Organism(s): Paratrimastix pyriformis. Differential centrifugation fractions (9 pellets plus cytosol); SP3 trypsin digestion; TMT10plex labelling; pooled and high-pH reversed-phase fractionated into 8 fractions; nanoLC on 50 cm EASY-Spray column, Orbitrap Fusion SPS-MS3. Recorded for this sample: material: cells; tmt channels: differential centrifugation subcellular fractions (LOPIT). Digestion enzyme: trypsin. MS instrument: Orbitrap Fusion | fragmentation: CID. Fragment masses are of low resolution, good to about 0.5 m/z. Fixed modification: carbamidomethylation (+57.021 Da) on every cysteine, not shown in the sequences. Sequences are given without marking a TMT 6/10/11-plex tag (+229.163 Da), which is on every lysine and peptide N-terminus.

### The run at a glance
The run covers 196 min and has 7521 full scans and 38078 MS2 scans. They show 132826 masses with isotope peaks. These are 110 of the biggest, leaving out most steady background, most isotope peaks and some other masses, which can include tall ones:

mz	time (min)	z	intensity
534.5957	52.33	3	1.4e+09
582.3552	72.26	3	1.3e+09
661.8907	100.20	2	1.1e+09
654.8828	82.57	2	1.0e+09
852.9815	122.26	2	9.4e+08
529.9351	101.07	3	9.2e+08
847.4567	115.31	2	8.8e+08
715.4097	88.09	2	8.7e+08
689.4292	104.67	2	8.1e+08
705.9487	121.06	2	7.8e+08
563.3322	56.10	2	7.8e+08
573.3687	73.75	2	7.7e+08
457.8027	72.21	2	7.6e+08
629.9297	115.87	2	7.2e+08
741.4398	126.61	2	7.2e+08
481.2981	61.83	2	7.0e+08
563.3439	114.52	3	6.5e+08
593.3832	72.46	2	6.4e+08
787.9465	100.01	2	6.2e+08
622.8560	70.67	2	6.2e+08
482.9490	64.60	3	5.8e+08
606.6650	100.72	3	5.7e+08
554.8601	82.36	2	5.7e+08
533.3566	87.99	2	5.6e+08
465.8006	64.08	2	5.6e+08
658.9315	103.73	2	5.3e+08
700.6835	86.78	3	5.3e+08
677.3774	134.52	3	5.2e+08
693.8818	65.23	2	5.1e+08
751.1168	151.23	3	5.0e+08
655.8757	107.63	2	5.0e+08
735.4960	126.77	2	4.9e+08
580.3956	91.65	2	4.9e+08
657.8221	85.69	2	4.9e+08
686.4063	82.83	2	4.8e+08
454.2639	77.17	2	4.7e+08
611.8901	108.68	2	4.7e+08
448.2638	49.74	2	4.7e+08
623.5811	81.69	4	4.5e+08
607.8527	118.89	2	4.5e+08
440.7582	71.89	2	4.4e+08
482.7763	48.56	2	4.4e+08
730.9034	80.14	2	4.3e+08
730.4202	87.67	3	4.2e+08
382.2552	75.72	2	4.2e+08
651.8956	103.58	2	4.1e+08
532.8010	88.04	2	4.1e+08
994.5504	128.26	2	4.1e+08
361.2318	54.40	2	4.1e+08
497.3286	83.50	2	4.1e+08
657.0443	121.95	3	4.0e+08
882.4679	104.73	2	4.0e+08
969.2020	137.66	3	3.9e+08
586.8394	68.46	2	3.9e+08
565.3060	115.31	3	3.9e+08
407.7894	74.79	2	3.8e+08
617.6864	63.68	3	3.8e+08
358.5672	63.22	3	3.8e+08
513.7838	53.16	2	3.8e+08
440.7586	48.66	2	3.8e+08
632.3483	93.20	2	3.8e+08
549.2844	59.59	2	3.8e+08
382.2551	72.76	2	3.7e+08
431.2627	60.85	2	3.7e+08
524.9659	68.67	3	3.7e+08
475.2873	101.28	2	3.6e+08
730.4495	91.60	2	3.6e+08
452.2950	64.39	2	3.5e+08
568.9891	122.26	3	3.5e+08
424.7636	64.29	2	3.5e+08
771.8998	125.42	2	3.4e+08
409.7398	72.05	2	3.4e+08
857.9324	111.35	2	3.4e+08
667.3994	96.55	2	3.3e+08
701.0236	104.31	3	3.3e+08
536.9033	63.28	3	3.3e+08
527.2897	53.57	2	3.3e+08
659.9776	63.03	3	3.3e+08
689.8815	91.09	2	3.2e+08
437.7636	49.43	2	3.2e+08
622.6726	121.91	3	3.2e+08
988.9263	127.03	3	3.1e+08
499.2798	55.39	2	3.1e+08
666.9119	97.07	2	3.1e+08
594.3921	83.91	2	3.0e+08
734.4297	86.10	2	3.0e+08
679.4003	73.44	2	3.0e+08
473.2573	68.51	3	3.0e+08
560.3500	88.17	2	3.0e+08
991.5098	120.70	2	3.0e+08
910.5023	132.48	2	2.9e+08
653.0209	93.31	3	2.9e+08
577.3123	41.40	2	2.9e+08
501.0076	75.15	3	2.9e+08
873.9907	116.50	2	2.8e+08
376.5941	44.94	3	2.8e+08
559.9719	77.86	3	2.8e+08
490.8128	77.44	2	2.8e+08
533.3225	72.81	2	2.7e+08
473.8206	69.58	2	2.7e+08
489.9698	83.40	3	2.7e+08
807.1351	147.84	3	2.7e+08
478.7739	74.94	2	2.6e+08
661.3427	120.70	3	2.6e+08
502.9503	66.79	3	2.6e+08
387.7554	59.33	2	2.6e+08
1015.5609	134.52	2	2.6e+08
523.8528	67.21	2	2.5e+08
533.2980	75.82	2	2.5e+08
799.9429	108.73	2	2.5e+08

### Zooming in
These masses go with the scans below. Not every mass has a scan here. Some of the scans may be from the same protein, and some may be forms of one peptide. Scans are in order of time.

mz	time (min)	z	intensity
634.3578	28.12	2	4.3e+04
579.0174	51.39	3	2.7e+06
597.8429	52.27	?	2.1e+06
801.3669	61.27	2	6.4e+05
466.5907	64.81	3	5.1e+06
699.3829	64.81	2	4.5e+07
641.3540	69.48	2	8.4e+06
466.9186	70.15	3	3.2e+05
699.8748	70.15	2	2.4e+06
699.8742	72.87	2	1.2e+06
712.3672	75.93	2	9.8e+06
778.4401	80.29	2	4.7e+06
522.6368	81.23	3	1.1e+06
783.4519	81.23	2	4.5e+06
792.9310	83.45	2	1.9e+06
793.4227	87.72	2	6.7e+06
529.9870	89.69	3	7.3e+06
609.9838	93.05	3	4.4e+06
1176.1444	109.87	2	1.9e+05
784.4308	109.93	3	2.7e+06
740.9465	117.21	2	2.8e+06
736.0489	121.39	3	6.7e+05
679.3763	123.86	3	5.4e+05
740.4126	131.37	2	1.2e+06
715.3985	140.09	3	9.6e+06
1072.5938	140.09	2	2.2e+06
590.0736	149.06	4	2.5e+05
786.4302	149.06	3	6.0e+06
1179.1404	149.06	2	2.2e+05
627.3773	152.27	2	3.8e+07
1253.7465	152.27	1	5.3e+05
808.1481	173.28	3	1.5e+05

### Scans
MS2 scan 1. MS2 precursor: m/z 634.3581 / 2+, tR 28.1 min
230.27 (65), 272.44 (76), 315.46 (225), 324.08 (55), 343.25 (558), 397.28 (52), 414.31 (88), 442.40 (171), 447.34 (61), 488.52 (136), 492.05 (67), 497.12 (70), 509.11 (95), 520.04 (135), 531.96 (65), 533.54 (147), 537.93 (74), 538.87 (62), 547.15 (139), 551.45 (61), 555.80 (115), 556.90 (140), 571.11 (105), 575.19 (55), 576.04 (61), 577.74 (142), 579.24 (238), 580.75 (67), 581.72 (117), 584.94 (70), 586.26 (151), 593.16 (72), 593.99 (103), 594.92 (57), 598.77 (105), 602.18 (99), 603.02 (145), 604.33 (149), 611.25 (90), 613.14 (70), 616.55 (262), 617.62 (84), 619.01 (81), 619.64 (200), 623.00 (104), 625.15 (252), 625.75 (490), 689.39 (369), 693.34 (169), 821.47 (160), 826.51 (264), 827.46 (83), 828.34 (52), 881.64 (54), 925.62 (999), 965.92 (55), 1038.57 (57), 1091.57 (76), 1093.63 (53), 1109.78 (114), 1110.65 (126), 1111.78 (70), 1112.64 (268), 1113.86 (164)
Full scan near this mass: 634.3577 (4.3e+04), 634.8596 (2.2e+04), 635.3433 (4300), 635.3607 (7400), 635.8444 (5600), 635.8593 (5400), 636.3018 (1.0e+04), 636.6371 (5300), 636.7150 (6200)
Best match: IVHNQSGQR (firm)
Source protein: Flavo-diiron protein FprA1 (PAPYR_9607, A0ABQ8U812)
Annotated peaks: 315.46 (a1) | 343.25 (b1) | 414.31 (a2) | 442.40 (b2) | 447.34 (y4) | 551.45 (a3) | 575.19 (y5) | 579.24 (b3) | 625.75 (p-H2O 2+) | 689.39 (y6) | 693.34 (b4) | 821.47 (b5) | 826.51 (y7) | 827.46 (y7 M+1) | 925.62 (y8) | 1093.63 (b8)

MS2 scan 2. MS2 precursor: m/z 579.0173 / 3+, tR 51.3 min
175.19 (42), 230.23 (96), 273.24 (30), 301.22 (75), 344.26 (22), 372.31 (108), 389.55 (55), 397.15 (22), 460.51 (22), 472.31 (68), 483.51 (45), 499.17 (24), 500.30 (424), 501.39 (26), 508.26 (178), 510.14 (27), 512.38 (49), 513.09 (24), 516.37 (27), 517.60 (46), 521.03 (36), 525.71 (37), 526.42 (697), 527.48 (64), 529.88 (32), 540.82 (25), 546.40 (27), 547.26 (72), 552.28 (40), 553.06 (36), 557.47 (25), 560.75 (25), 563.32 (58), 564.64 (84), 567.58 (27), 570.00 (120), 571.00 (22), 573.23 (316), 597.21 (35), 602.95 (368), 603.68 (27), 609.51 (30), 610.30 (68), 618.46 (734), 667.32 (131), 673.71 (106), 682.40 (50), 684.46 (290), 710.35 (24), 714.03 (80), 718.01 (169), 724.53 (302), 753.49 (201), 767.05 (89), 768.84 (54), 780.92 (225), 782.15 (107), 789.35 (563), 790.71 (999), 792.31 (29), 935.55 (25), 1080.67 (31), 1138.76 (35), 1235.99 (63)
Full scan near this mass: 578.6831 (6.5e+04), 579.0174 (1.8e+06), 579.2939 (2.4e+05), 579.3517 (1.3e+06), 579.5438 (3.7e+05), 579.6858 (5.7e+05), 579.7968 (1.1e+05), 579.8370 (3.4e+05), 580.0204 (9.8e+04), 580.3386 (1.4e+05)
Best match: AAQPPKPANNIR (firm)
Source protein: EF hand protein (PAPYR_4565, A0ABQ8UJW3)
Annotated peaks: 175.19 (y1) | 273.24 (a1) | 301.22 (b1) | 344.26 (a2) | 372.31 (b2) | 472.31 (a3) | 500.30 (b3) | 501.39 (b3 M+1) | 516.37 (y4) | 526.42 (b6 2+) | 570.00 (y8 2+) | 573.23 (p-H2O 3+) | 618.46 (y9 2+) | 667.32 (b9 2+ or y6-NH3) | 682.40 (y10 2+) | 684.46 (y6) | 718.01 (y11 2+) | 724.53 (b10 2+) | 780.92 (b11 2+) | 1138.76 (y8)

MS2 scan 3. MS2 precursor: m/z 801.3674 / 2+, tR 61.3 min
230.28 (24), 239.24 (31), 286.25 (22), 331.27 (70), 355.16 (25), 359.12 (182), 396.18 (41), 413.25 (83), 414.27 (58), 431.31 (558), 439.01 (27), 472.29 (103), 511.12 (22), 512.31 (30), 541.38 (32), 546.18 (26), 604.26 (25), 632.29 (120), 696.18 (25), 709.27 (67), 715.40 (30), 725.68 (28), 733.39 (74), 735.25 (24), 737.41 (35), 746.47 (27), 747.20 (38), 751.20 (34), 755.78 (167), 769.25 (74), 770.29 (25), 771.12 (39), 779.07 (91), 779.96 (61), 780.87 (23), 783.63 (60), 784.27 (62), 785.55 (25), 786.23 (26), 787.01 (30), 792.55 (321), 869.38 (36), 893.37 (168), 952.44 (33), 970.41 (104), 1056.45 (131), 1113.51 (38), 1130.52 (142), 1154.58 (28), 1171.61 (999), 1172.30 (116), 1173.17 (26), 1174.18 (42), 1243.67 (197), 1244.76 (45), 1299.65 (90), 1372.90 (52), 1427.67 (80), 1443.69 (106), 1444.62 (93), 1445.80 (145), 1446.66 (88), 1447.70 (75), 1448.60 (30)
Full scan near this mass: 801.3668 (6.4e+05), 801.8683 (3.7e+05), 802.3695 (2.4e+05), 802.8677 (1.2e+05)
Best match: ELCTCYDQQR (firm)
Source protein: Uncharacterized protein (PAPYR_1107, A0ABQ8V064)
Annotated peaks: 286.25 (y2-NH3) | 331.27 (a1) | 355.16 (y5 2+) | 359.12 (b1) | 413.25 (y3-H2O) | 431.31 (y3) | 472.29 (b2) | 546.18 (y4) | 604.26 (a3) | 632.29 (b3) | 709.27 (y5) | 715.40 (b4-H2O) | 733.39 (b4) | 792.55 (p-H2O 2+) | 869.38 (y6) | 893.37 (b5) | 952.44 (y7-H2O) | 970.41 (y7) | 1056.45 (b6) | 1113.51 (y8-NH3) | 1130.52 (y8) | 1171.61 (b7) | 1243.67 (y9) | 1244.76 (y9 M+1) | 1299.65 (b8) | 1427.67 (b9)

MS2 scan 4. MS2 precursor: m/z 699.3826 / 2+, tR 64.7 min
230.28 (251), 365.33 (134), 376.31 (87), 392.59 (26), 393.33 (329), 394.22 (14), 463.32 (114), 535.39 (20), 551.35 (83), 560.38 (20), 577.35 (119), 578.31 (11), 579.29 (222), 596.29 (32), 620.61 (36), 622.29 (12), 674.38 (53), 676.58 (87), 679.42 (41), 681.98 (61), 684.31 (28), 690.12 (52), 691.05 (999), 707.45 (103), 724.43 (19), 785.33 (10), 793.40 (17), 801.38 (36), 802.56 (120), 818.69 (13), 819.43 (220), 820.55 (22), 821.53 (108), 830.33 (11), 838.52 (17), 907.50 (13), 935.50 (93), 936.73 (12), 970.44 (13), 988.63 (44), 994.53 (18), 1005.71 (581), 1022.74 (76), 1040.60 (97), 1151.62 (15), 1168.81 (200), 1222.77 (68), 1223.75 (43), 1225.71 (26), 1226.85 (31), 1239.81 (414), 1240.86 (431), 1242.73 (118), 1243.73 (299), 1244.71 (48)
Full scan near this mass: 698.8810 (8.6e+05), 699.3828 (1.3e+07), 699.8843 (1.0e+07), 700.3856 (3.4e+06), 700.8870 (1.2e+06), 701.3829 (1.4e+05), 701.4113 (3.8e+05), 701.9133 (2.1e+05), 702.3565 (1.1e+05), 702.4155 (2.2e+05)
Best match: YWQNNSK (firm)
Source protein: EXPERA domain-containing protein (PAPYR_5629, A0ABQ8UPM5)
Annotated peaks: 365.33 (a1) | 376.31 (y1) | 393.33 (b1) | 394.22 (b1 M+1) | 463.32 (y2) | 551.35 (a2) | 560.38 (y3-NH3) | 577.35 (y3) | 578.31 (y3 M+1) | 579.29 (b2) | 674.38 (y4-NH3) | 679.42 (a3) | 707.45 (b3) | 801.38 (y5-H2O) | 802.56 (y5-NH3) | 819.43 (y5) | 820.55 (y5 M+1) | 821.53 (b4) | 935.50 (b5) | 988.63 (y6-NH3) | 1005.71 (y6) | 1022.74 (b6)

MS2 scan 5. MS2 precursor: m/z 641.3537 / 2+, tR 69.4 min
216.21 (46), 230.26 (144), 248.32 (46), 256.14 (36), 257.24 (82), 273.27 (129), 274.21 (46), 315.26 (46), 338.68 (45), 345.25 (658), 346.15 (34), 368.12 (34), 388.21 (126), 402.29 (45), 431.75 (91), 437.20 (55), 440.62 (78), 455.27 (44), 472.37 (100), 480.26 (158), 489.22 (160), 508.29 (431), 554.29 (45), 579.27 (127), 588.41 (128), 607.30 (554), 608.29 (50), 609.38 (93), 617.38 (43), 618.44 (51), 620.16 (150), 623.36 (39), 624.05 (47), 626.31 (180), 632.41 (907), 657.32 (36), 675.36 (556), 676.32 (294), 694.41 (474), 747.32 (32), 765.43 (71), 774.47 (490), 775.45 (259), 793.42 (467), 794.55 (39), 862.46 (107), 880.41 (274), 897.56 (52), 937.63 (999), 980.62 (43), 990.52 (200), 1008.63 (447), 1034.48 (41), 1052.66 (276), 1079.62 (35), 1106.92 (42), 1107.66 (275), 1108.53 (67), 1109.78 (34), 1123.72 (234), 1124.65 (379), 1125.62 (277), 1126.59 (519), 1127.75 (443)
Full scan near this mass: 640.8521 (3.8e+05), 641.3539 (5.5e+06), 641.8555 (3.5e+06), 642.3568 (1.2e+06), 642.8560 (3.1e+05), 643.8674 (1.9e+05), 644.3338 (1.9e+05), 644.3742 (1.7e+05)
Best match: DYVSVSQVR (firm)
Source protein: RNA helicase (PAPYR_5201, A0ABQ8UI66)
Annotated peaks: 256.14 (y2-H2O) | 257.24 (y2-NH3) | 274.21 (y2) | 345.25 (b1) | 388.21 (y7 2+) | 402.29 (y3) | 472.37 (y4-NH3) | 480.26 (a2) | 489.22 (y4) | 508.29 (b2) | 579.27 (a3) | 588.41 (y5) | 607.30 (b3) | 608.29 (b3 M+1) | 632.41 (p-H2O 2+) | 657.32 (y6-H2O) | 675.36 (y6) | 676.32 (y6 M+1) | 694.41 (b4) | 765.43 (a5) | 774.47 (y7) | 793.42 (b5) | 794.55 (b5 M+1) | 862.46 (b6-H2O) | 880.41 (b6) | 937.63 (y8) | 980.62 (a7) | 990.52 (b7-H2O) | 1008.63 (b7) | 1079.62 (a8) | 1107.66 (b8) | 1108.53 (b8 M+1)

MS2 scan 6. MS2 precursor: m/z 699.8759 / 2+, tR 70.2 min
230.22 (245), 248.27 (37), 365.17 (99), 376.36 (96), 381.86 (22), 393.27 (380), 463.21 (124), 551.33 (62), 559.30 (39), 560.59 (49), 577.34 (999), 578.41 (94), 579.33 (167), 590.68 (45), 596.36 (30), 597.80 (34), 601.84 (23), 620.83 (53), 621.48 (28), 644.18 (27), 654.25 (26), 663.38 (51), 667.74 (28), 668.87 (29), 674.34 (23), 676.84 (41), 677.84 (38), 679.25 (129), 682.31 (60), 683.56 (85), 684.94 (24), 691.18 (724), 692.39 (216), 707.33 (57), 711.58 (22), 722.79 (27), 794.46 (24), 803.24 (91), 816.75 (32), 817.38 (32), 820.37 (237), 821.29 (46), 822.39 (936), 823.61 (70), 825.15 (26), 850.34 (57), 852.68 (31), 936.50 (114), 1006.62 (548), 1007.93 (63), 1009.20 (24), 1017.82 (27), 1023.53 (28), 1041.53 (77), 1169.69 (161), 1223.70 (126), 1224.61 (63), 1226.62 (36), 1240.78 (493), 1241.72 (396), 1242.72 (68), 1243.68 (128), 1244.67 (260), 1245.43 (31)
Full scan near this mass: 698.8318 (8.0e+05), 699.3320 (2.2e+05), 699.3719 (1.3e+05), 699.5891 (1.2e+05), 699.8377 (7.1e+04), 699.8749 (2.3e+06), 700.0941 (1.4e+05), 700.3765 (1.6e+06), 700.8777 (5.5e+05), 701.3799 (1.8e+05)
Relative to scan 4, this peptide measures about 0.99 Da heavier. Shared peaks include scan 4's b1, b2, b3, y1, y2 and y3.
Best match: YWQN[Deamidated]NSK (firm)
Source protein: EXPERA domain-containing protein (PAPYR_5629, A0ABQ8UPM5)
Annotated peaks: 365.17 (a1) | 376.36 (y1) | 393.27 (b1) | 463.21 (y2) | 551.33 (a2) | 559.30 (y3-H2O) | 577.34 (y3) | 578.41 (y3 M+1) | 579.33 (b2) | 674.34 (y4-H2O) | 679.25 (a3) | 691.18 (p-H2O 2+) | 692.39 (y4) | 707.33 (b3) | 794.46 (a4) | 820.37 (y5) | 821.29 (y5 M+1) | 822.39 (b4) | 936.50 (b5) | 1006.62 (y6) | 1023.53 (b6)

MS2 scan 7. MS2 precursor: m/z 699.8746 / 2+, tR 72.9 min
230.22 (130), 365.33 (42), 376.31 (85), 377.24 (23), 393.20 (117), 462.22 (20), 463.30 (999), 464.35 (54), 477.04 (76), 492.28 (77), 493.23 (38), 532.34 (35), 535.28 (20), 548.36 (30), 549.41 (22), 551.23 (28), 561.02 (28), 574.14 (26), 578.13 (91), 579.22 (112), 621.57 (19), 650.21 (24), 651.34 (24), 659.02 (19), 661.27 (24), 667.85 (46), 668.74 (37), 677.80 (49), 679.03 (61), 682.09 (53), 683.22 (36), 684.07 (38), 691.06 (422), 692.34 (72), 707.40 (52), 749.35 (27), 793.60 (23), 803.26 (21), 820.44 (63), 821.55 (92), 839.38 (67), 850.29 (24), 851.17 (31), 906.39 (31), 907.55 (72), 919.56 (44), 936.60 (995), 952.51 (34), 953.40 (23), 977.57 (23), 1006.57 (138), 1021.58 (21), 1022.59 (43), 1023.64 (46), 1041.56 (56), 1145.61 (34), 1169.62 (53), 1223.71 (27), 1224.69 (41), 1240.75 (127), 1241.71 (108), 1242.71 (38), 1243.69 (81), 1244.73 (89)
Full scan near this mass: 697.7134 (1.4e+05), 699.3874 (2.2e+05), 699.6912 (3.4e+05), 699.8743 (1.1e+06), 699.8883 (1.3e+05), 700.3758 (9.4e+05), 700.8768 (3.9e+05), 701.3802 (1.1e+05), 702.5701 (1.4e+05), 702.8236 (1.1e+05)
The same precursor as scan 6, but 3 min later. A modification may sit on another residue here, which would move the fragments between the two sites. Shared peaks include that scan's b2, b3, b5, y1, y2, y4, y5 and y6.
Best match: YWQNN[Deamidated]SK (firm)
Source protein: EXPERA domain-containing protein (PAPYR_5629, A0ABQ8UPM5)
Annotated peaks: 365.33 (a1) | 376.31 (y1) | 377.24 (y1 M+1) | 393.20 (b1) | 463.30 (y2) | 464.35 (y2 M+1) | 551.23 (a2) | 578.13 (y3) | 579.22 (b2) | 691.06 (p-H2O 2+) | 692.34 (y4) | 707.40 (b3) | 820.44 (y5) | 821.55 (b4) | 936.60 (b5) | 1006.57 (y6)

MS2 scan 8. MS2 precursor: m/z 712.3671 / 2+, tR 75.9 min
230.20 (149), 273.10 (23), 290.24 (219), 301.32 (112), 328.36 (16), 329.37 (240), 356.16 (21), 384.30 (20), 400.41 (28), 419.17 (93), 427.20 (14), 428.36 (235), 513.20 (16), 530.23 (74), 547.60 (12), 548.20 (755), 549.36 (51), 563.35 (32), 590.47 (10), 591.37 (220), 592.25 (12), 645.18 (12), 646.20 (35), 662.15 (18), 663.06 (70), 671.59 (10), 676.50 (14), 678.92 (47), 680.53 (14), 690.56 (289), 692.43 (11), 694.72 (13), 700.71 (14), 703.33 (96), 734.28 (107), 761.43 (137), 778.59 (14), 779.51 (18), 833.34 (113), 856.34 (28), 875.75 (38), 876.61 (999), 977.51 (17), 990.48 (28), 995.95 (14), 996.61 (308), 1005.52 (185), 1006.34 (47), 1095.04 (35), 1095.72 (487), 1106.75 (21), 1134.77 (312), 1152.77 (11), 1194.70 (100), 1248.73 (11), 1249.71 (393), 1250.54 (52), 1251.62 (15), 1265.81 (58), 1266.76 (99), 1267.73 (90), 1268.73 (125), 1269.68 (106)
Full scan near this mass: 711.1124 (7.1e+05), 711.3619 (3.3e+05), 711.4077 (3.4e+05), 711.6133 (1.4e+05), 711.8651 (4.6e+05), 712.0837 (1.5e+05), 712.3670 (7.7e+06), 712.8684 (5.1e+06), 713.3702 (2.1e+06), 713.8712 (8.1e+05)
Best match: VVYVADEEDR (firm)
Source protein: RNA helicase (PAPYR_5201, A0ABQ8UI66)
Annotated peaks: 273.10 (y2-NH3) | 290.24 (y2) | 301.32 (a1) | 329.37 (b1) | 400.41 (a2) | 419.17 (y3) | 428.36 (b2) | 530.23 (y4-H2O) | 548.20 (y4) | 549.36 (y4 M+1) | 563.35 (a3) | 591.37 (b3) | 592.25 (b3 M+1) | 646.20 (y5-NH3) | 690.56 (b4) | 703.33 (p-H2O 2+) | 734.28 (y6) | 761.43 (b5) | 833.34 (y7) | 876.61 (b6) | 996.61 (y8) | 1005.52 (b7) | 1006.34 (b7 M+1) | 1095.72 (y9) | 1106.75 (a8) | 1134.77 (b8) | 1249.71 (b9) | 1250.54 (b9 M+1)

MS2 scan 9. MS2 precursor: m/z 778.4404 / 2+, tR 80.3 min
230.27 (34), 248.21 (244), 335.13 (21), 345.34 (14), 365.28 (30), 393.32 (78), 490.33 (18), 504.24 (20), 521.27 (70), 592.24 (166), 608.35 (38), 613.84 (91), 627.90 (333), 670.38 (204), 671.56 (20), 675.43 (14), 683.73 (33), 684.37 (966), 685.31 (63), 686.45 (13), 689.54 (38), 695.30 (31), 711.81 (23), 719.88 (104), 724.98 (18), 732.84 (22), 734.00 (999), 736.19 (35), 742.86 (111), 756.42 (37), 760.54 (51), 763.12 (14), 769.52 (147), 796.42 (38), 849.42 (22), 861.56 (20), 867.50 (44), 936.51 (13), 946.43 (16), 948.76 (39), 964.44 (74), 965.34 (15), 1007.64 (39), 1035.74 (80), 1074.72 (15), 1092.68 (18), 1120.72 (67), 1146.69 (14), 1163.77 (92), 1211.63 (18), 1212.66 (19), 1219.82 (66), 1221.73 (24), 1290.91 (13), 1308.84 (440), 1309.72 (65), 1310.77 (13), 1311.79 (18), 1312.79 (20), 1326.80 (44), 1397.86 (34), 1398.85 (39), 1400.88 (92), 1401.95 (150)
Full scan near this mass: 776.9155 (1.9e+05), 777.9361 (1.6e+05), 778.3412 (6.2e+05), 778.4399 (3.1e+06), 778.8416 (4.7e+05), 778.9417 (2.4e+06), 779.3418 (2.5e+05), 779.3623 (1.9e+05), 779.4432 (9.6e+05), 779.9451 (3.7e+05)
Best match: unknown

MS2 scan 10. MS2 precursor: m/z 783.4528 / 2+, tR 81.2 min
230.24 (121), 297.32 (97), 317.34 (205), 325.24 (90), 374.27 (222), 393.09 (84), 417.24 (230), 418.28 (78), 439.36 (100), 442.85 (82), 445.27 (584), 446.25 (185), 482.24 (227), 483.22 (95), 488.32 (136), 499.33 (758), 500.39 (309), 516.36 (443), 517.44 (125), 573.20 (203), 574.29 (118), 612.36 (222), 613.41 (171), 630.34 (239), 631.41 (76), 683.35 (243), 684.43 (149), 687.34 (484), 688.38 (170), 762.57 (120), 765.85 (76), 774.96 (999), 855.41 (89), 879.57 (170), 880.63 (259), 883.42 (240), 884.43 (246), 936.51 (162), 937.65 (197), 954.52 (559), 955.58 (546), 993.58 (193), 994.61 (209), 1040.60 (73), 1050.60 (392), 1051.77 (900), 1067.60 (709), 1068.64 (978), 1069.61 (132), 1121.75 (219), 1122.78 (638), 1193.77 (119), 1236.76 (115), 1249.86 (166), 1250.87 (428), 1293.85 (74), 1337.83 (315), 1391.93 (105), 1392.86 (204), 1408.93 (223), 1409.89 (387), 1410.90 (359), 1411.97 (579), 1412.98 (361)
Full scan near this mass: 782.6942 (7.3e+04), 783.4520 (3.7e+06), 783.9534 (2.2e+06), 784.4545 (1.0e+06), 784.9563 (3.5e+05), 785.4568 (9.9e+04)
Best match: SGAAGGGPVALPAGVR (firm)
Source protein: EF hand protein (PAPYR_4565, A0ABQ8UJW3)
Annotated peaks: 317.34 (b1) | 374.27 (b2) | 417.24 (a3) | 445.27 (b3) | 446.25 (b3 M+1) | 482.24 (y5-NH3) | 483.22 (y5-NH3 M+1) | 488.32 (a4) | 499.33 (y5) | 500.39 (y5 M+1) | 516.36 (b4) | 517.44 (b4 M+1) | 573.20 (b5) | 612.36 (y6 or b6-H2O) | 630.34 (b6) | 631.41 (b6 M+1) | 683.35 (y7) | 687.34 (b7) | 688.38 (b7 M+1) | 879.57 (y9) | 883.42 (b9) | 936.51 (y10 or b10-H2O) | 954.52 (b10) | 993.58 (y11) | 1050.60 (y12) | 1067.60 (b11) | 1121.75 (y13) | 1391.93 (b15)

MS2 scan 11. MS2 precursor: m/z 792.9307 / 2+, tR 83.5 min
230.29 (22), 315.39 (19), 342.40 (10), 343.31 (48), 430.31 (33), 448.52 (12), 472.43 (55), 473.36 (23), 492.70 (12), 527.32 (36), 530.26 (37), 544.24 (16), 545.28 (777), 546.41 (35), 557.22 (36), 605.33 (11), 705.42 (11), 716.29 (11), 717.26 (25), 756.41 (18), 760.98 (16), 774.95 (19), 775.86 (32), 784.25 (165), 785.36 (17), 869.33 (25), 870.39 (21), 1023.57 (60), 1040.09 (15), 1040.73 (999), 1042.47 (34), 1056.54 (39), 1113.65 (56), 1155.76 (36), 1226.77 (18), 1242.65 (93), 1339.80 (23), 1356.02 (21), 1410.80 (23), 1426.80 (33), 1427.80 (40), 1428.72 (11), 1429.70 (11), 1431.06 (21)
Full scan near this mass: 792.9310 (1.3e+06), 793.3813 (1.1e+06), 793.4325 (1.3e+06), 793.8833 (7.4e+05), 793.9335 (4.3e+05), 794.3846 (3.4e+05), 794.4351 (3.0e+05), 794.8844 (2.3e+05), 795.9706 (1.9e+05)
Best match: ISDPNNNELLAR (firm)
Source protein: EXPERA domain-containing protein (PAPYR_5629, A0ABQ8UPM5)
Annotated peaks: 343.31 (b1) | 430.31 (b2) | 472.43 (y4) | 473.36 (y4 M+1) | 527.32 (b3-H2O) | 545.28 (b3) | 546.41 (b3 M+1) | 784.25 (p-H2O 2+) | 1023.57 (y9-NH3) | 1040.73 (y9) | 1113.65 (b8) | 1155.76 (y10) | 1226.77 (b9) | 1242.65 (y11) | 1339.80 (b10) | 1410.80 (b11)

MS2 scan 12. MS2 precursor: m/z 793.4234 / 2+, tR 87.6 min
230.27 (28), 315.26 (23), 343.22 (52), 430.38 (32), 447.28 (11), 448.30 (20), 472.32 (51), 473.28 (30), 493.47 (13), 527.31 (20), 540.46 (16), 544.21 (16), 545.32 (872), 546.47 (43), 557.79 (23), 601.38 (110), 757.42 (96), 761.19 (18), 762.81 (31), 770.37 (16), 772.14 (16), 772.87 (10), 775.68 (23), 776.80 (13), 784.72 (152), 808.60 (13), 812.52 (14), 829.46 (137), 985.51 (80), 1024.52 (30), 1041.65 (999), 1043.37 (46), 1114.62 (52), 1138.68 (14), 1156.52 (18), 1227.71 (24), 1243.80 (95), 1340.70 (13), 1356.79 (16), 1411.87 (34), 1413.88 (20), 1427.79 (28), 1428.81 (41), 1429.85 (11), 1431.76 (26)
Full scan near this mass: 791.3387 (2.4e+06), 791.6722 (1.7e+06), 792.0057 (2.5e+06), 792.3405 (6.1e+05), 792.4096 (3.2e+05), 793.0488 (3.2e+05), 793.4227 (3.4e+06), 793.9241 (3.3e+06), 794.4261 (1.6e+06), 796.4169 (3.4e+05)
Against scan 11, the neutral mass is about 0.99 Da heavier. Shared peaks include that scan's b1, b2, b3 and y4.
Best match: ISDPN[Deamidated]NNELLAR (firm)
Source protein: EXPERA domain-containing protein (PAPYR_5629, A0ABQ8UPM5)
Annotated peaks: 315.26 (a1) | 343.22 (b1) | 430.38 (b2) | 472.32 (y4) | 527.31 (b3-H2O) | 545.32 (b3) | 546.47 (b3 M+1) | 601.38 (y5) | 757.42 (b5) | 784.72 (p-H2O 2+) | 829.46 (y7) | 985.51 (b7) | 1024.52 (y9-NH3) | 1041.65 (y9) | 1114.62 (b8) | 1227.71 (b9) | 1243.80 (y11) | 1340.70 (b10) | 1411.87 (b11)

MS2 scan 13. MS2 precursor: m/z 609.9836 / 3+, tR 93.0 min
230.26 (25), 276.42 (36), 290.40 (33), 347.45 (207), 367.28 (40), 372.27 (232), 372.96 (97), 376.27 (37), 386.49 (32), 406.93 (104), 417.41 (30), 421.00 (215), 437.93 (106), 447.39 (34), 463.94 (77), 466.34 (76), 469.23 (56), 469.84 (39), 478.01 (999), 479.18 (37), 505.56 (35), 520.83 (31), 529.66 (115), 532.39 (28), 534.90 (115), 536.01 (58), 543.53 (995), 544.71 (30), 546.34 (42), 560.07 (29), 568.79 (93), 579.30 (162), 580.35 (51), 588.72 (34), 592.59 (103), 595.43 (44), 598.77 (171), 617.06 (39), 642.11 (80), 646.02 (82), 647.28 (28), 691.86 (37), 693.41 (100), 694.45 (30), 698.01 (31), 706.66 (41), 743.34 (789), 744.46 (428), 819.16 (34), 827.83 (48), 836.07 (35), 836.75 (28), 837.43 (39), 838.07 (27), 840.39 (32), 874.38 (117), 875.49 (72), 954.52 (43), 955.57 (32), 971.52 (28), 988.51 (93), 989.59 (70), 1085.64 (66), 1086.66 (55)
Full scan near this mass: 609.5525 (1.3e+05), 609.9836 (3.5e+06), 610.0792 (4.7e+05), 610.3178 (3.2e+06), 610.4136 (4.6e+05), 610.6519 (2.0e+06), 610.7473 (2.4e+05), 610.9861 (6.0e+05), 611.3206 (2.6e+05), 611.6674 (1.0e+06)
Best match: HVINFNMPNDLER (firm)
Source protein: RNA helicase (PAPYR_5201, A0ABQ8UI66)
Annotated peaks: 347.45 (b4 2+) | 367.28 (b1) | 372.27 (y6 2+) | 417.41 (y3) | 421.00 (b5 2+) | 437.93 (y7 2+) | 466.34 (b2) | 478.01 (b6 2+) | 532.39 (y4) | 543.53 (b7 2+) | 579.30 (b3) | 580.35 (b3 M+1) | 646.02 (y5) | 693.41 (b4) | 694.45 (b4 M+1) | 743.34 (y6) | 744.46 (y6 M+1) | 840.39 (b5) | 874.38 (y7) | 875.49 (y7 M+1) | 954.52 (b6) | 955.57 (b6 M+1) | 988.51 (y8) | 989.59 (y8 M+1) | 1085.64 (b7) | 1086.66 (b7 M+1)

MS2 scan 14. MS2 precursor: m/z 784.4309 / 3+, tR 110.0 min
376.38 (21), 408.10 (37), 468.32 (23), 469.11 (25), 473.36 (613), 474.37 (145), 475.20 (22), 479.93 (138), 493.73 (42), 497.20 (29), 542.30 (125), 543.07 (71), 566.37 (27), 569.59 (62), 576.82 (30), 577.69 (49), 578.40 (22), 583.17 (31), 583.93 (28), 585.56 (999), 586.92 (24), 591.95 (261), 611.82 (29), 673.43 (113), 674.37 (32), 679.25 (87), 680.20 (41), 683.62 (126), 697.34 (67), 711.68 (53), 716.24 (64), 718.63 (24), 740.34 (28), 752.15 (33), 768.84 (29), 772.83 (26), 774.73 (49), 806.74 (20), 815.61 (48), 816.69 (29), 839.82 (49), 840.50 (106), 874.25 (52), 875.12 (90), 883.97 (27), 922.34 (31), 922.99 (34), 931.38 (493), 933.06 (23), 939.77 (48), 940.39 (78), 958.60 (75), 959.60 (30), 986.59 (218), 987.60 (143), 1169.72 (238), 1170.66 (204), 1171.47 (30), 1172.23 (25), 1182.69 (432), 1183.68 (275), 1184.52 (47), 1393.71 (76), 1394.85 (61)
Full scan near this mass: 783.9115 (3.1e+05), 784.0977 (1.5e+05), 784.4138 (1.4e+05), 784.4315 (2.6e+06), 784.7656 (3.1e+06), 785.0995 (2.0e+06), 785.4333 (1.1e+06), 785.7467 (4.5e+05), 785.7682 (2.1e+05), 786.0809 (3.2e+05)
Best match: SVNADVGNPVPNPGMSIPK (firm)
Source protein: Solute carrier family 35 member F6 (PAPYR_10365, A0ABQ8U679)
Annotated peaks: 376.38 (y1) | 473.36 (y2) | 474.37 (y2 M+1) | 479.93 (y7 2+) | 542.30 (b9 2+) | 585.56 (y9 2+) | 591.95 (b10 2+) | 673.43 (y4) | 674.37 (y4 M+1) | 683.62 (y11 2+) | 815.61 (b6) | 816.69 (b6 M+1) | 931.38 (b17-H2O 2+) | 958.60 (y7) | 986.59 (b8) | 987.60 (b8 M+1) | 1169.72 (y9) | 1170.66 (y9 M+1) | 1182.69 (b10) | 1183.68 (b10 M+1) | 1393.71 (b12) | 1394.85 (b12 M+1)

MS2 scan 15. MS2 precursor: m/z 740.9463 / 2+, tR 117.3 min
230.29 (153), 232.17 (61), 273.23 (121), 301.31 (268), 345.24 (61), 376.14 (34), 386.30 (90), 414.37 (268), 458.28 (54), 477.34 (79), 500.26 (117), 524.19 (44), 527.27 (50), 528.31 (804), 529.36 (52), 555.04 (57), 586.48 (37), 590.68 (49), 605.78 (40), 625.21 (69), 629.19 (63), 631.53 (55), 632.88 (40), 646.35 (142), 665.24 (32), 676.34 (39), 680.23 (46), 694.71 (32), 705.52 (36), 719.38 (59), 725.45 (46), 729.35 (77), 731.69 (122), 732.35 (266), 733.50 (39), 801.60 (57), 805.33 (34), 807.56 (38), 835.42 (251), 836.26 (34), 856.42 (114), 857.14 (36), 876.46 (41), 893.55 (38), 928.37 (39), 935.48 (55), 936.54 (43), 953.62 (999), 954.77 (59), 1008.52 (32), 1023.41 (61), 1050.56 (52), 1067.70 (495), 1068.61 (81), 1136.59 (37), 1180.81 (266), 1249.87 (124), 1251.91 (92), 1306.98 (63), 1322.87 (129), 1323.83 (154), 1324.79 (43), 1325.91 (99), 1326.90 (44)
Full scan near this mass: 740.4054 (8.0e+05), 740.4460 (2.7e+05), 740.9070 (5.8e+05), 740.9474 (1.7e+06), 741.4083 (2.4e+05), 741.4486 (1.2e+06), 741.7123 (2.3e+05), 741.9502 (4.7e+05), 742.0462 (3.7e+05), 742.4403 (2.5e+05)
Best match: AINPPLPVGFAR (firm)
Source protein: EXPERA domain-containing protein (PAPYR_5629, A0ABQ8UPM5)
Annotated peaks: 273.23 (a1) | 301.31 (b1) | 376.14 (y3-NH3) | 386.30 (a2) | 414.37 (b2) | 477.34 (y9 2+) | 500.26 (a3) | 528.31 (b3) | 529.36 (b3 M+1) | 625.21 (b4) | 646.35 (y6) | 705.52 (b5-NH3) | 731.69 (p-H2O 2+) | 807.56 (a6) | 835.42 (b6) | 836.26 (b6 M+1) | 856.42 (y8) | 953.62 (y9) | 954.77 (y9 M+1) | 1050.56 (y10-NH3) | 1067.70 (y10) | 1068.61 (y10 M+1) | 1180.81 (y11) | 1306.98 (b11)

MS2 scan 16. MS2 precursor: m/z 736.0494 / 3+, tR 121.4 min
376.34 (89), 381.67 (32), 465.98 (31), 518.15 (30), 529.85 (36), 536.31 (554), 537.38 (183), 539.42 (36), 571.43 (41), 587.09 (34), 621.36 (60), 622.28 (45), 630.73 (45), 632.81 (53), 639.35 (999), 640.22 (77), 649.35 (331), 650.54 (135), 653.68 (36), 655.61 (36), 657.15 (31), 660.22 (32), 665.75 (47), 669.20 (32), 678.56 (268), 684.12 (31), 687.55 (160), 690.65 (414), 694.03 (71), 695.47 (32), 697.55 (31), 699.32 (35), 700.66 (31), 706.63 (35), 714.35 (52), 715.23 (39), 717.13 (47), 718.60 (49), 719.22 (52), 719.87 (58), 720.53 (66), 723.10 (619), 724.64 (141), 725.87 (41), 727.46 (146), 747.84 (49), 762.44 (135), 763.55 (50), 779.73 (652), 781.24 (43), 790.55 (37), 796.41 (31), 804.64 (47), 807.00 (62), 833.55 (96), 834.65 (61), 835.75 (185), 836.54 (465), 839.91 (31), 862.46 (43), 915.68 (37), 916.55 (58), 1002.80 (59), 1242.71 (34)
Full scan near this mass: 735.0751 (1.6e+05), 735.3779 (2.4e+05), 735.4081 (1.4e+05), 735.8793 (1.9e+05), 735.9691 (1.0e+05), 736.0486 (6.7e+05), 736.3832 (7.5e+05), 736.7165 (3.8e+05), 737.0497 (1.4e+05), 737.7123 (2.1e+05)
Best match: YMYNQEDSLAIICK (firm)
Source protein: EF hand protein (PAPYR_4565, A0ABQ8UJW3)
Annotated peaks: 376.34 (y1) | 536.31 (y2) | 537.38 (y2 M+1) | 639.35 (y9 2+) | 649.35 (y3) | 650.54 (y3 M+1) | 678.56 (b9-H2O 2+) | 687.55 (b9 2+ or b3) | 723.10 (b10 2+) | 762.44 (y4) | 763.55 (y4 M+1) | 779.73 (b11 2+) | 833.55 (y5) | 834.65 (y5 M+1) | 835.75 (b12 2+)

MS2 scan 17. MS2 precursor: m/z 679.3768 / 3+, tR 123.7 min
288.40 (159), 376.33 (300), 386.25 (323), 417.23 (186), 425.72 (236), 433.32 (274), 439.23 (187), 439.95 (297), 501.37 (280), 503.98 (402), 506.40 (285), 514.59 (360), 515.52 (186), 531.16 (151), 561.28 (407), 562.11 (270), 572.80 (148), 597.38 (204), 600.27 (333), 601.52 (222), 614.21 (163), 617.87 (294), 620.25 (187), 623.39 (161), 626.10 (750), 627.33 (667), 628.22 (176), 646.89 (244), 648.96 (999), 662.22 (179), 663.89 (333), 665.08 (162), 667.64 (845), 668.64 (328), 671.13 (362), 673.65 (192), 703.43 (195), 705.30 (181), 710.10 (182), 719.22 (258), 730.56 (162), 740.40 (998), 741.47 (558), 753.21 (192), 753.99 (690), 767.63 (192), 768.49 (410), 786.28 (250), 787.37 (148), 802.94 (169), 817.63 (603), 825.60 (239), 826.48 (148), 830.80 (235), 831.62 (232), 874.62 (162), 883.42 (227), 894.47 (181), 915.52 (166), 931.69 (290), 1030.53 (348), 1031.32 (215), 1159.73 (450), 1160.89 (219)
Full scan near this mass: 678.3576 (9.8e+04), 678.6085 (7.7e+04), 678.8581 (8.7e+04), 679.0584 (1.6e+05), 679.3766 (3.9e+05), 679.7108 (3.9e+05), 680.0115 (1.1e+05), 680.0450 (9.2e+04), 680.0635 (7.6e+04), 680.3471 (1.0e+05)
Best match: LNGIIHEDEWVNIVR (firm)
Source protein: EF hand protein (PAPYR_4565, A0ABQ8UJW3)
Annotated peaks: 439.23 (b6 2+ or b2-H2O) | 501.37 (y4) | 503.98 (b7 2+) | 561.28 (b8 2+) | 600.27 (y5) | 626.10 (b9 2+) | 648.96 (y10 2+) | 673.65 (p-H2O 3+) | 705.30 (y11 2+) | 710.10 (b10-H2O 2+) | 719.22 (b10 2+) | 740.40 (b5) | 741.47 (b5 M+1) | 768.49 (b11 2+ or y6-H2O) | 786.28 (y6) | 787.37 (y6 M+1) | 825.60 (b12 2+) | 915.52 (y7) | 931.69 (b14 2+) | 1030.53 (y8) | 1159.73 (y9) | 1160.89 (y9 M+1)

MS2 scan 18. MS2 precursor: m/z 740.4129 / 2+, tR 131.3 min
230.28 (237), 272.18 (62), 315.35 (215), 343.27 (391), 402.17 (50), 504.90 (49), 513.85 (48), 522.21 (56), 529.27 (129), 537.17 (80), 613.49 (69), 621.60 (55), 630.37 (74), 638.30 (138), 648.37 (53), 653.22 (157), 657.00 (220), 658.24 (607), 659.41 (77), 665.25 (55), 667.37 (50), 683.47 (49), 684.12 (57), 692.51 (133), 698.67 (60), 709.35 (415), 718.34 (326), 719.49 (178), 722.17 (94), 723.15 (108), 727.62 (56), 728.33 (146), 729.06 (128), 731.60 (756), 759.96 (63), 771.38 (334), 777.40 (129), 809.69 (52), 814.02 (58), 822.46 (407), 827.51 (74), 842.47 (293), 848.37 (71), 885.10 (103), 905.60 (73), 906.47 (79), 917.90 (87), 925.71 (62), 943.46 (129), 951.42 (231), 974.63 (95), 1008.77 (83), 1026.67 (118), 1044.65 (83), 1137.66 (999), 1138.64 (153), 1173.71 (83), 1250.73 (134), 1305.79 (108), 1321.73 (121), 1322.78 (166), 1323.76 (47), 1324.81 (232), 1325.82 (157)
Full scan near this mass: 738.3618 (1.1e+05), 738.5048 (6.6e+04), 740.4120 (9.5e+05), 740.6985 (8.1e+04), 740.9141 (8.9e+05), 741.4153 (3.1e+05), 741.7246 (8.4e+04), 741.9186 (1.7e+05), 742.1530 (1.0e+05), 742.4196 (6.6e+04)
Best match: IWEIATTFNR (firm)
Source protein: Flavo-diiron protein FprA1 (PAPYR_9607, A0ABQ8U812)
Annotated peaks: 272.18 (y2-NH3) | 315.35 (a1) | 343.27 (b1) | 529.27 (b2) | 537.17 (y4) | 630.37 (a3) | 638.30 (y5) | 658.24 (b3) | 659.41 (b3 M+1) | 709.35 (y6) | 731.60 (p-H2O 2+) | 771.38 (b4) | 822.46 (y7) | 842.47 (b5) | 943.46 (b6) | 951.42 (y8) | 1044.65 (b7) | 1137.66 (y9) | 1138.64 (y9 M+1) | 1173.71 (b8-H2O) | 1305.79 (b9)

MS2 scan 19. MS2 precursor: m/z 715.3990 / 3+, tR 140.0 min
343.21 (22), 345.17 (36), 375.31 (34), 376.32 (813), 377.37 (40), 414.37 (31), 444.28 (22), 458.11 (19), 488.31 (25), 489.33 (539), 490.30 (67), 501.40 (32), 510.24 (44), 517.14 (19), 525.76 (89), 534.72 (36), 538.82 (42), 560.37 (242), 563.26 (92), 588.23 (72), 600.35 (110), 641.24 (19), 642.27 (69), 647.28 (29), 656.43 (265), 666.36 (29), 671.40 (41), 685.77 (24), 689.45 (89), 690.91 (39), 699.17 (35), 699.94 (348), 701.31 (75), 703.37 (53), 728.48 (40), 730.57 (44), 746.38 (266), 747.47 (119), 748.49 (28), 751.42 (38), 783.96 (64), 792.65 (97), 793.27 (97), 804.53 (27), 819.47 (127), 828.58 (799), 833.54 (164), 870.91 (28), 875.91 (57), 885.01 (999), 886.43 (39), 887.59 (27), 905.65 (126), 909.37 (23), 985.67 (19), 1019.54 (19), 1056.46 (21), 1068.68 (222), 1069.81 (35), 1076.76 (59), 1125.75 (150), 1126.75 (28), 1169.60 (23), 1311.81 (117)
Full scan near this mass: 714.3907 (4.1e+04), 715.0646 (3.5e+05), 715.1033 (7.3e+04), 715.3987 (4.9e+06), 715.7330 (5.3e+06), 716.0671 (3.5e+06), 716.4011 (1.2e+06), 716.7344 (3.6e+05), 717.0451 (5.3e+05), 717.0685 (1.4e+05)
Best match: IASVFGTYGWSGEAIK (firm)
Source protein: Flavo-diiron protein FprA1 (PAPYR_9607, A0ABQ8U812)
Annotated peaks: 343.21 (b1) | 376.32 (y1) | 377.37 (y1 M+1) | 414.37 (b2) | 489.33 (y2) | 490.30 (y2 M+1) | 501.40 (b3) | 525.76 (b8-H2O 2+) | 538.82 (y8 2+) | 560.37 (y3) | 563.26 (b9 2+) | 600.35 (b4) | 656.43 (b10 2+) | 689.45 (y4) | 746.38 (y5) | 783.96 (b13-H2O 2+) | 793.27 (b13 2+) | 804.53 (b6) | 819.47 (b14-H2O 2+) | 828.58 (b14 2+) | 833.54 (y6) | 885.01 (b15 2+) | 905.65 (b7) | 1019.54 (y7) | 1068.68 (b8) | 1069.81 (b8 M+1) | 1076.76 (y8) | 1125.75 (b9) | 1126.75 (b9 M+1) | 1311.81 (b10)

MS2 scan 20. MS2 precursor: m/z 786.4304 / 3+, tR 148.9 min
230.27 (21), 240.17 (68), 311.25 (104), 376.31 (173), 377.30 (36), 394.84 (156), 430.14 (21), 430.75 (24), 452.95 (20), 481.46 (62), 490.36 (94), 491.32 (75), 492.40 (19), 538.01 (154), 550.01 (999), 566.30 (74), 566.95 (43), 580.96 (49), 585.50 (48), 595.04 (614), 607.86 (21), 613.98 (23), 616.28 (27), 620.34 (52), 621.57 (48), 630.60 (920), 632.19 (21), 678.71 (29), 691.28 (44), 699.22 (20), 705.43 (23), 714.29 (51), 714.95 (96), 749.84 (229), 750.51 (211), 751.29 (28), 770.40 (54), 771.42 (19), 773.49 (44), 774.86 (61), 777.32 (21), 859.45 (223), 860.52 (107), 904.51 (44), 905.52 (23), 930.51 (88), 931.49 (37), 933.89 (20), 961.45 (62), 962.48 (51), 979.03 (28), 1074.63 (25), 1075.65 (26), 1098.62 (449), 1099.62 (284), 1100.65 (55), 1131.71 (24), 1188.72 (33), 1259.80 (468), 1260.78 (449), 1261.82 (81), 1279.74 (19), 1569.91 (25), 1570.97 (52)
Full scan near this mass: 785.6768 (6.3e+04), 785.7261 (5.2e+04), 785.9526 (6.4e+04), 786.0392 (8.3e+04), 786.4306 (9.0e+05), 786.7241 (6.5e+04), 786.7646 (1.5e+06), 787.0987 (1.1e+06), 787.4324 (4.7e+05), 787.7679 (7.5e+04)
Best match: FIPWMGLGGAPAAAPAEDK (firm)
Source protein: Solute carrier family 35 member F6 (PAPYR_10365, A0ABQ8U679)
Annotated peaks: 376.31 (y1) | 377.30 (b1) | 394.84 (y5 2+) | 490.36 (b2) | 538.01 (b7 2+) | 550.01 (y9 2+) | 585.50 (y10 2+) | 595.04 (b9 2+) | 613.98 (y11 2+) | 620.34 (y3) | 630.60 (b10 2+) | 691.28 (y4) | 705.43 (b12-H2O 2+) | 749.84 (b13 2+) | 770.40 (y5-H2O) | 773.49 (b4) | 859.45 (y6) | 860.52 (y6 M+1) | 904.51 (b5) | 905.52 (b5 M+1) | 930.51 (y7) | 931.49 (y7 M+1) | 961.45 (b6) | 1074.63 (b7) | 1098.62 (y9) | 1099.62 (y9 M+1) | 1131.71 (b8) | 1188.72 (b9) | 1259.80 (b10) | 1260.78 (b10 M+1) | 1569.91 (b14)

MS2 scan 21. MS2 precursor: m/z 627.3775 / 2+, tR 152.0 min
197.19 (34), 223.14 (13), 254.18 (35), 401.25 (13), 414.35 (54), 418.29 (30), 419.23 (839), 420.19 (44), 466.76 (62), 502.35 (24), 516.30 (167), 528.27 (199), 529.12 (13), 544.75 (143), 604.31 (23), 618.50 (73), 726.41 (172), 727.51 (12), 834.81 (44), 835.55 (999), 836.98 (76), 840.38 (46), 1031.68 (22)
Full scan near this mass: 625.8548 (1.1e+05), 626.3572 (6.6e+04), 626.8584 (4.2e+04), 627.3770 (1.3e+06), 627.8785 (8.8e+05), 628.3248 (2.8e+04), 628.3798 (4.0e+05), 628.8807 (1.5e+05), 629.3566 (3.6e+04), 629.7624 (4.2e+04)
Against scan 15, this peptide measures about 227.14 Da lighter. Shared peaks include that scan's b2, b3 and b6. Shifted by that mass: scan 15's y6 to 419.23 (y4 here), y9 to 726.41 (y7 here), y10 to 840.38 (y8 here).
Best match: AINPPLPVGF (good)
Source protein: EXPERA domain-containing protein (PAPYR_5629, A0ABQ8UPM5)
Annotated peaks: 223.14 (y2) | 401.25 (y4-H2O) | 414.35 (b2) | 419.23 (y4) | 420.19 (y4 M+1) | 528.27 (b3) | 529.12 (b3 M+1) | 618.50 (p-H2O 2+) | 726.41 (y7) | 727.51 (y7 M+1) | 835.55 (b6) | 840.38 (y8) | 1031.68 (b8)

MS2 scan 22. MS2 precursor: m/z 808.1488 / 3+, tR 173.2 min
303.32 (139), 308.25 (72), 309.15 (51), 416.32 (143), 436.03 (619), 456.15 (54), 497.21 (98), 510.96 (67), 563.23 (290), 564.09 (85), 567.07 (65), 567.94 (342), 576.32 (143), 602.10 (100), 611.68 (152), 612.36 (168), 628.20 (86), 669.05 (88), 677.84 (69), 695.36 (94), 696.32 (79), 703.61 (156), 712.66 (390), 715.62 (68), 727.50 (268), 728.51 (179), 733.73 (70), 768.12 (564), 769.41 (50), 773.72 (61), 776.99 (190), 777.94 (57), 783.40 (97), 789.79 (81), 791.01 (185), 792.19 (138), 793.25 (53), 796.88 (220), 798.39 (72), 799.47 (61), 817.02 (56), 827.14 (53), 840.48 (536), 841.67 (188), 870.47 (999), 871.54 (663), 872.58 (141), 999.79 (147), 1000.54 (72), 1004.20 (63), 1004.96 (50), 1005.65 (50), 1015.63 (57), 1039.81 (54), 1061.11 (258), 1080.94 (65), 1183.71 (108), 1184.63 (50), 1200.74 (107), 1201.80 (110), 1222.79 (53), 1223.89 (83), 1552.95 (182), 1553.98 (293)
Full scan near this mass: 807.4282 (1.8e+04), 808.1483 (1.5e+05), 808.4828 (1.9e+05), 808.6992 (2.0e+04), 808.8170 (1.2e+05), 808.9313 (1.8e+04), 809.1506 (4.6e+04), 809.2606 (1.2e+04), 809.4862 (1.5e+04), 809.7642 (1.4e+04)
Best match: LLTAVLPTLANSEPPLFIQR (firm)
Source protein: J domain-containing protein (PAPYR_7865, A0ABQ8UC23)
Annotated peaks: 303.32 (y2) | 416.32 (y3) | 436.03 (y7 2+) | 563.23 (y4) | 564.09 (y4 M+1) | 612.36 (b10 2+) | 628.20 (b4 or y11-NH3 2+) | 669.05 (b11 2+) | 703.61 (b12-H2O 2+) | 712.66 (b12 2+) | 727.50 (b5) | 768.12 (b13-H2O 2+) | 773.72 (y6) | 776.99 (b13 2+) | 783.40 (y14-NH3 2+ or y14-H2O 2+) | 840.48 (b6) | 841.67 (b6 M+1) | 870.47 (y7) | 871.54 (y7 M+1) | 999.79 (y8) | 1004.20 (b17 2+) | 1061.11 (b18 2+) | 1183.71 (y10-NH3) | 1184.63 (y10-NH3 M+1) | 1200.74 (y10) | 1222.79 (b10) | 1552.95 (b13)

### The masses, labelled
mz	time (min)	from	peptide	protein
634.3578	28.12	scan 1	IVHNQSGQR	Flavo-diiron protein FprA1 (A0ABQ8U812)
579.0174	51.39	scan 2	AAQPPKPANNIR	EF hand protein (A0ABQ8UJW3)
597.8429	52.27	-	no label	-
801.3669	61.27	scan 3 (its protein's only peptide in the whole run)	ELCTCYDQQR	Uncharacterized protein (A0ABQ8V064) (rests on one peptide)
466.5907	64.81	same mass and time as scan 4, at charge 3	YWQNNSK	EXPERA domain-containing protein (A0ABQ8UPM5)
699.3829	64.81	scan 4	YWQNNSK	EXPERA domain-containing protein (A0ABQ8UPM5)
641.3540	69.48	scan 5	DYVSVSQVR	RNA helicase (A0ABQ8UI66)
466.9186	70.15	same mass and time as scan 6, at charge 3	YWQN[Deamidated]NSK	EXPERA domain-containing protein (A0ABQ8UPM5)
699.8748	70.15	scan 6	YWQN[Deamidated]NSK	EXPERA domain-containing protein (A0ABQ8UPM5)
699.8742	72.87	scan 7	YWQNN[Deamidated]SK	EXPERA domain-containing protein (A0ABQ8UPM5)
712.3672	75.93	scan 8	VVYVADEEDR	RNA helicase (A0ABQ8UI66)
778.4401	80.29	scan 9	no label	-
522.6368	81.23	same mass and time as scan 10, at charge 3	SGAAGGGPVALPAGVR	EF hand protein (A0ABQ8UJW3)
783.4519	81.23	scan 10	SGAAGGGPVALPAGVR	EF hand protein (A0ABQ8UJW3)
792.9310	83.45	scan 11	ISDPNNNELLAR	EXPERA domain-containing protein (A0ABQ8UPM5)
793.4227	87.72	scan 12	ISDPN[Deamidated]NNELLAR	EXPERA domain-containing protein (A0ABQ8UPM5)
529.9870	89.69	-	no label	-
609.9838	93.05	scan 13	HVINFNMPNDLER	RNA helicase (A0ABQ8UI66)
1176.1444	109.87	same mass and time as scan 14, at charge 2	SVNADVGNPVPNPGMSIPK	Solute carrier family 35 member F6 (A0ABQ8U679)
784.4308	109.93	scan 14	SVNADVGNPVPNPGMSIPK	Solute carrier family 35 member F6 (A0ABQ8U679)
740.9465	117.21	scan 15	AINPPLPVGFAR	EXPERA domain-containing protein (A0ABQ8UPM5)
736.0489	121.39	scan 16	YMYNQEDSLAIICK	EF hand protein (A0ABQ8UJW3)
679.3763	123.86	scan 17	LNGIIHEDEWVNIVR	EF hand protein (A0ABQ8UJW3)
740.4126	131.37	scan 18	IWEIATTFNR	Flavo-diiron protein FprA1 (A0ABQ8U812)
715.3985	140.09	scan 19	IASVFGTYGWSGEAIK	Flavo-diiron protein FprA1 (A0ABQ8U812)
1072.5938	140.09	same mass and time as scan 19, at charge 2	IASVFGTYGWSGEAIK	Flavo-diiron protein FprA1 (A0ABQ8U812)
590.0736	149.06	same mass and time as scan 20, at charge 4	FIPWMGLGGAPAAAPAEDK	Solute carrier family 35 member F6 (A0ABQ8U679)
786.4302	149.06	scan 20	FIPWMGLGGAPAAAPAEDK	Solute carrier family 35 member F6 (A0ABQ8U679)
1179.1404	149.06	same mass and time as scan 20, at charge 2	FIPWMGLGGAPAAAPAEDK	Solute carrier family 35 member F6 (A0ABQ8U679)
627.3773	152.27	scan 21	AINPPLPVGF	EXPERA domain-containing protein (A0ABQ8UPM5)
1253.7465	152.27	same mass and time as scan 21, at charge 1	AINPPLPVGF	EXPERA domain-containing protein (A0ABQ8UPM5)
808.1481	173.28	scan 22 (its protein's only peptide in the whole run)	LLTAVLPTLANSEPPLFIQR	J domain-containing protein (A0ABQ8UC23) (rests on one peptide)

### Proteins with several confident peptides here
- Scans 1, 18 and 19: 3 peptides of Flavo-diiron protein FprA1 (PAPYR_9607, A0ABQ8U812). These scans cover residues 325-359 of its 436 residues.
- Scans 2, 10, 16 and 17: 4 peptides of EF hand protein (PAPYR_4565, A0ABQ8UJW3). These scans cover residues 158-173, 352-380 and 412-423 of its 627 residues.
- Scans 4, 6, 7, 11, 12, 15 and 21: 4 peptides of EXPERA domain-containing protein (PAPYR_5629, A0ABQ8UPM5). These scans cover residues 69-80, 141-147 and 149-160 of its 297 residues.
- Scans 5, 8 and 13: 3 peptides of RNA helicase (PAPYR_5201, A0ABQ8UI66). These scans cover residues 320-328, 405-414 and 498-510 of its 690 residues.
- Scans 14 and 20: 2 peptides of Solute carrier family 35 member F6 (PAPYR_10365, A0ABQ8U679). These scans cover residues 76-94 and 358-376 of its 416 residues.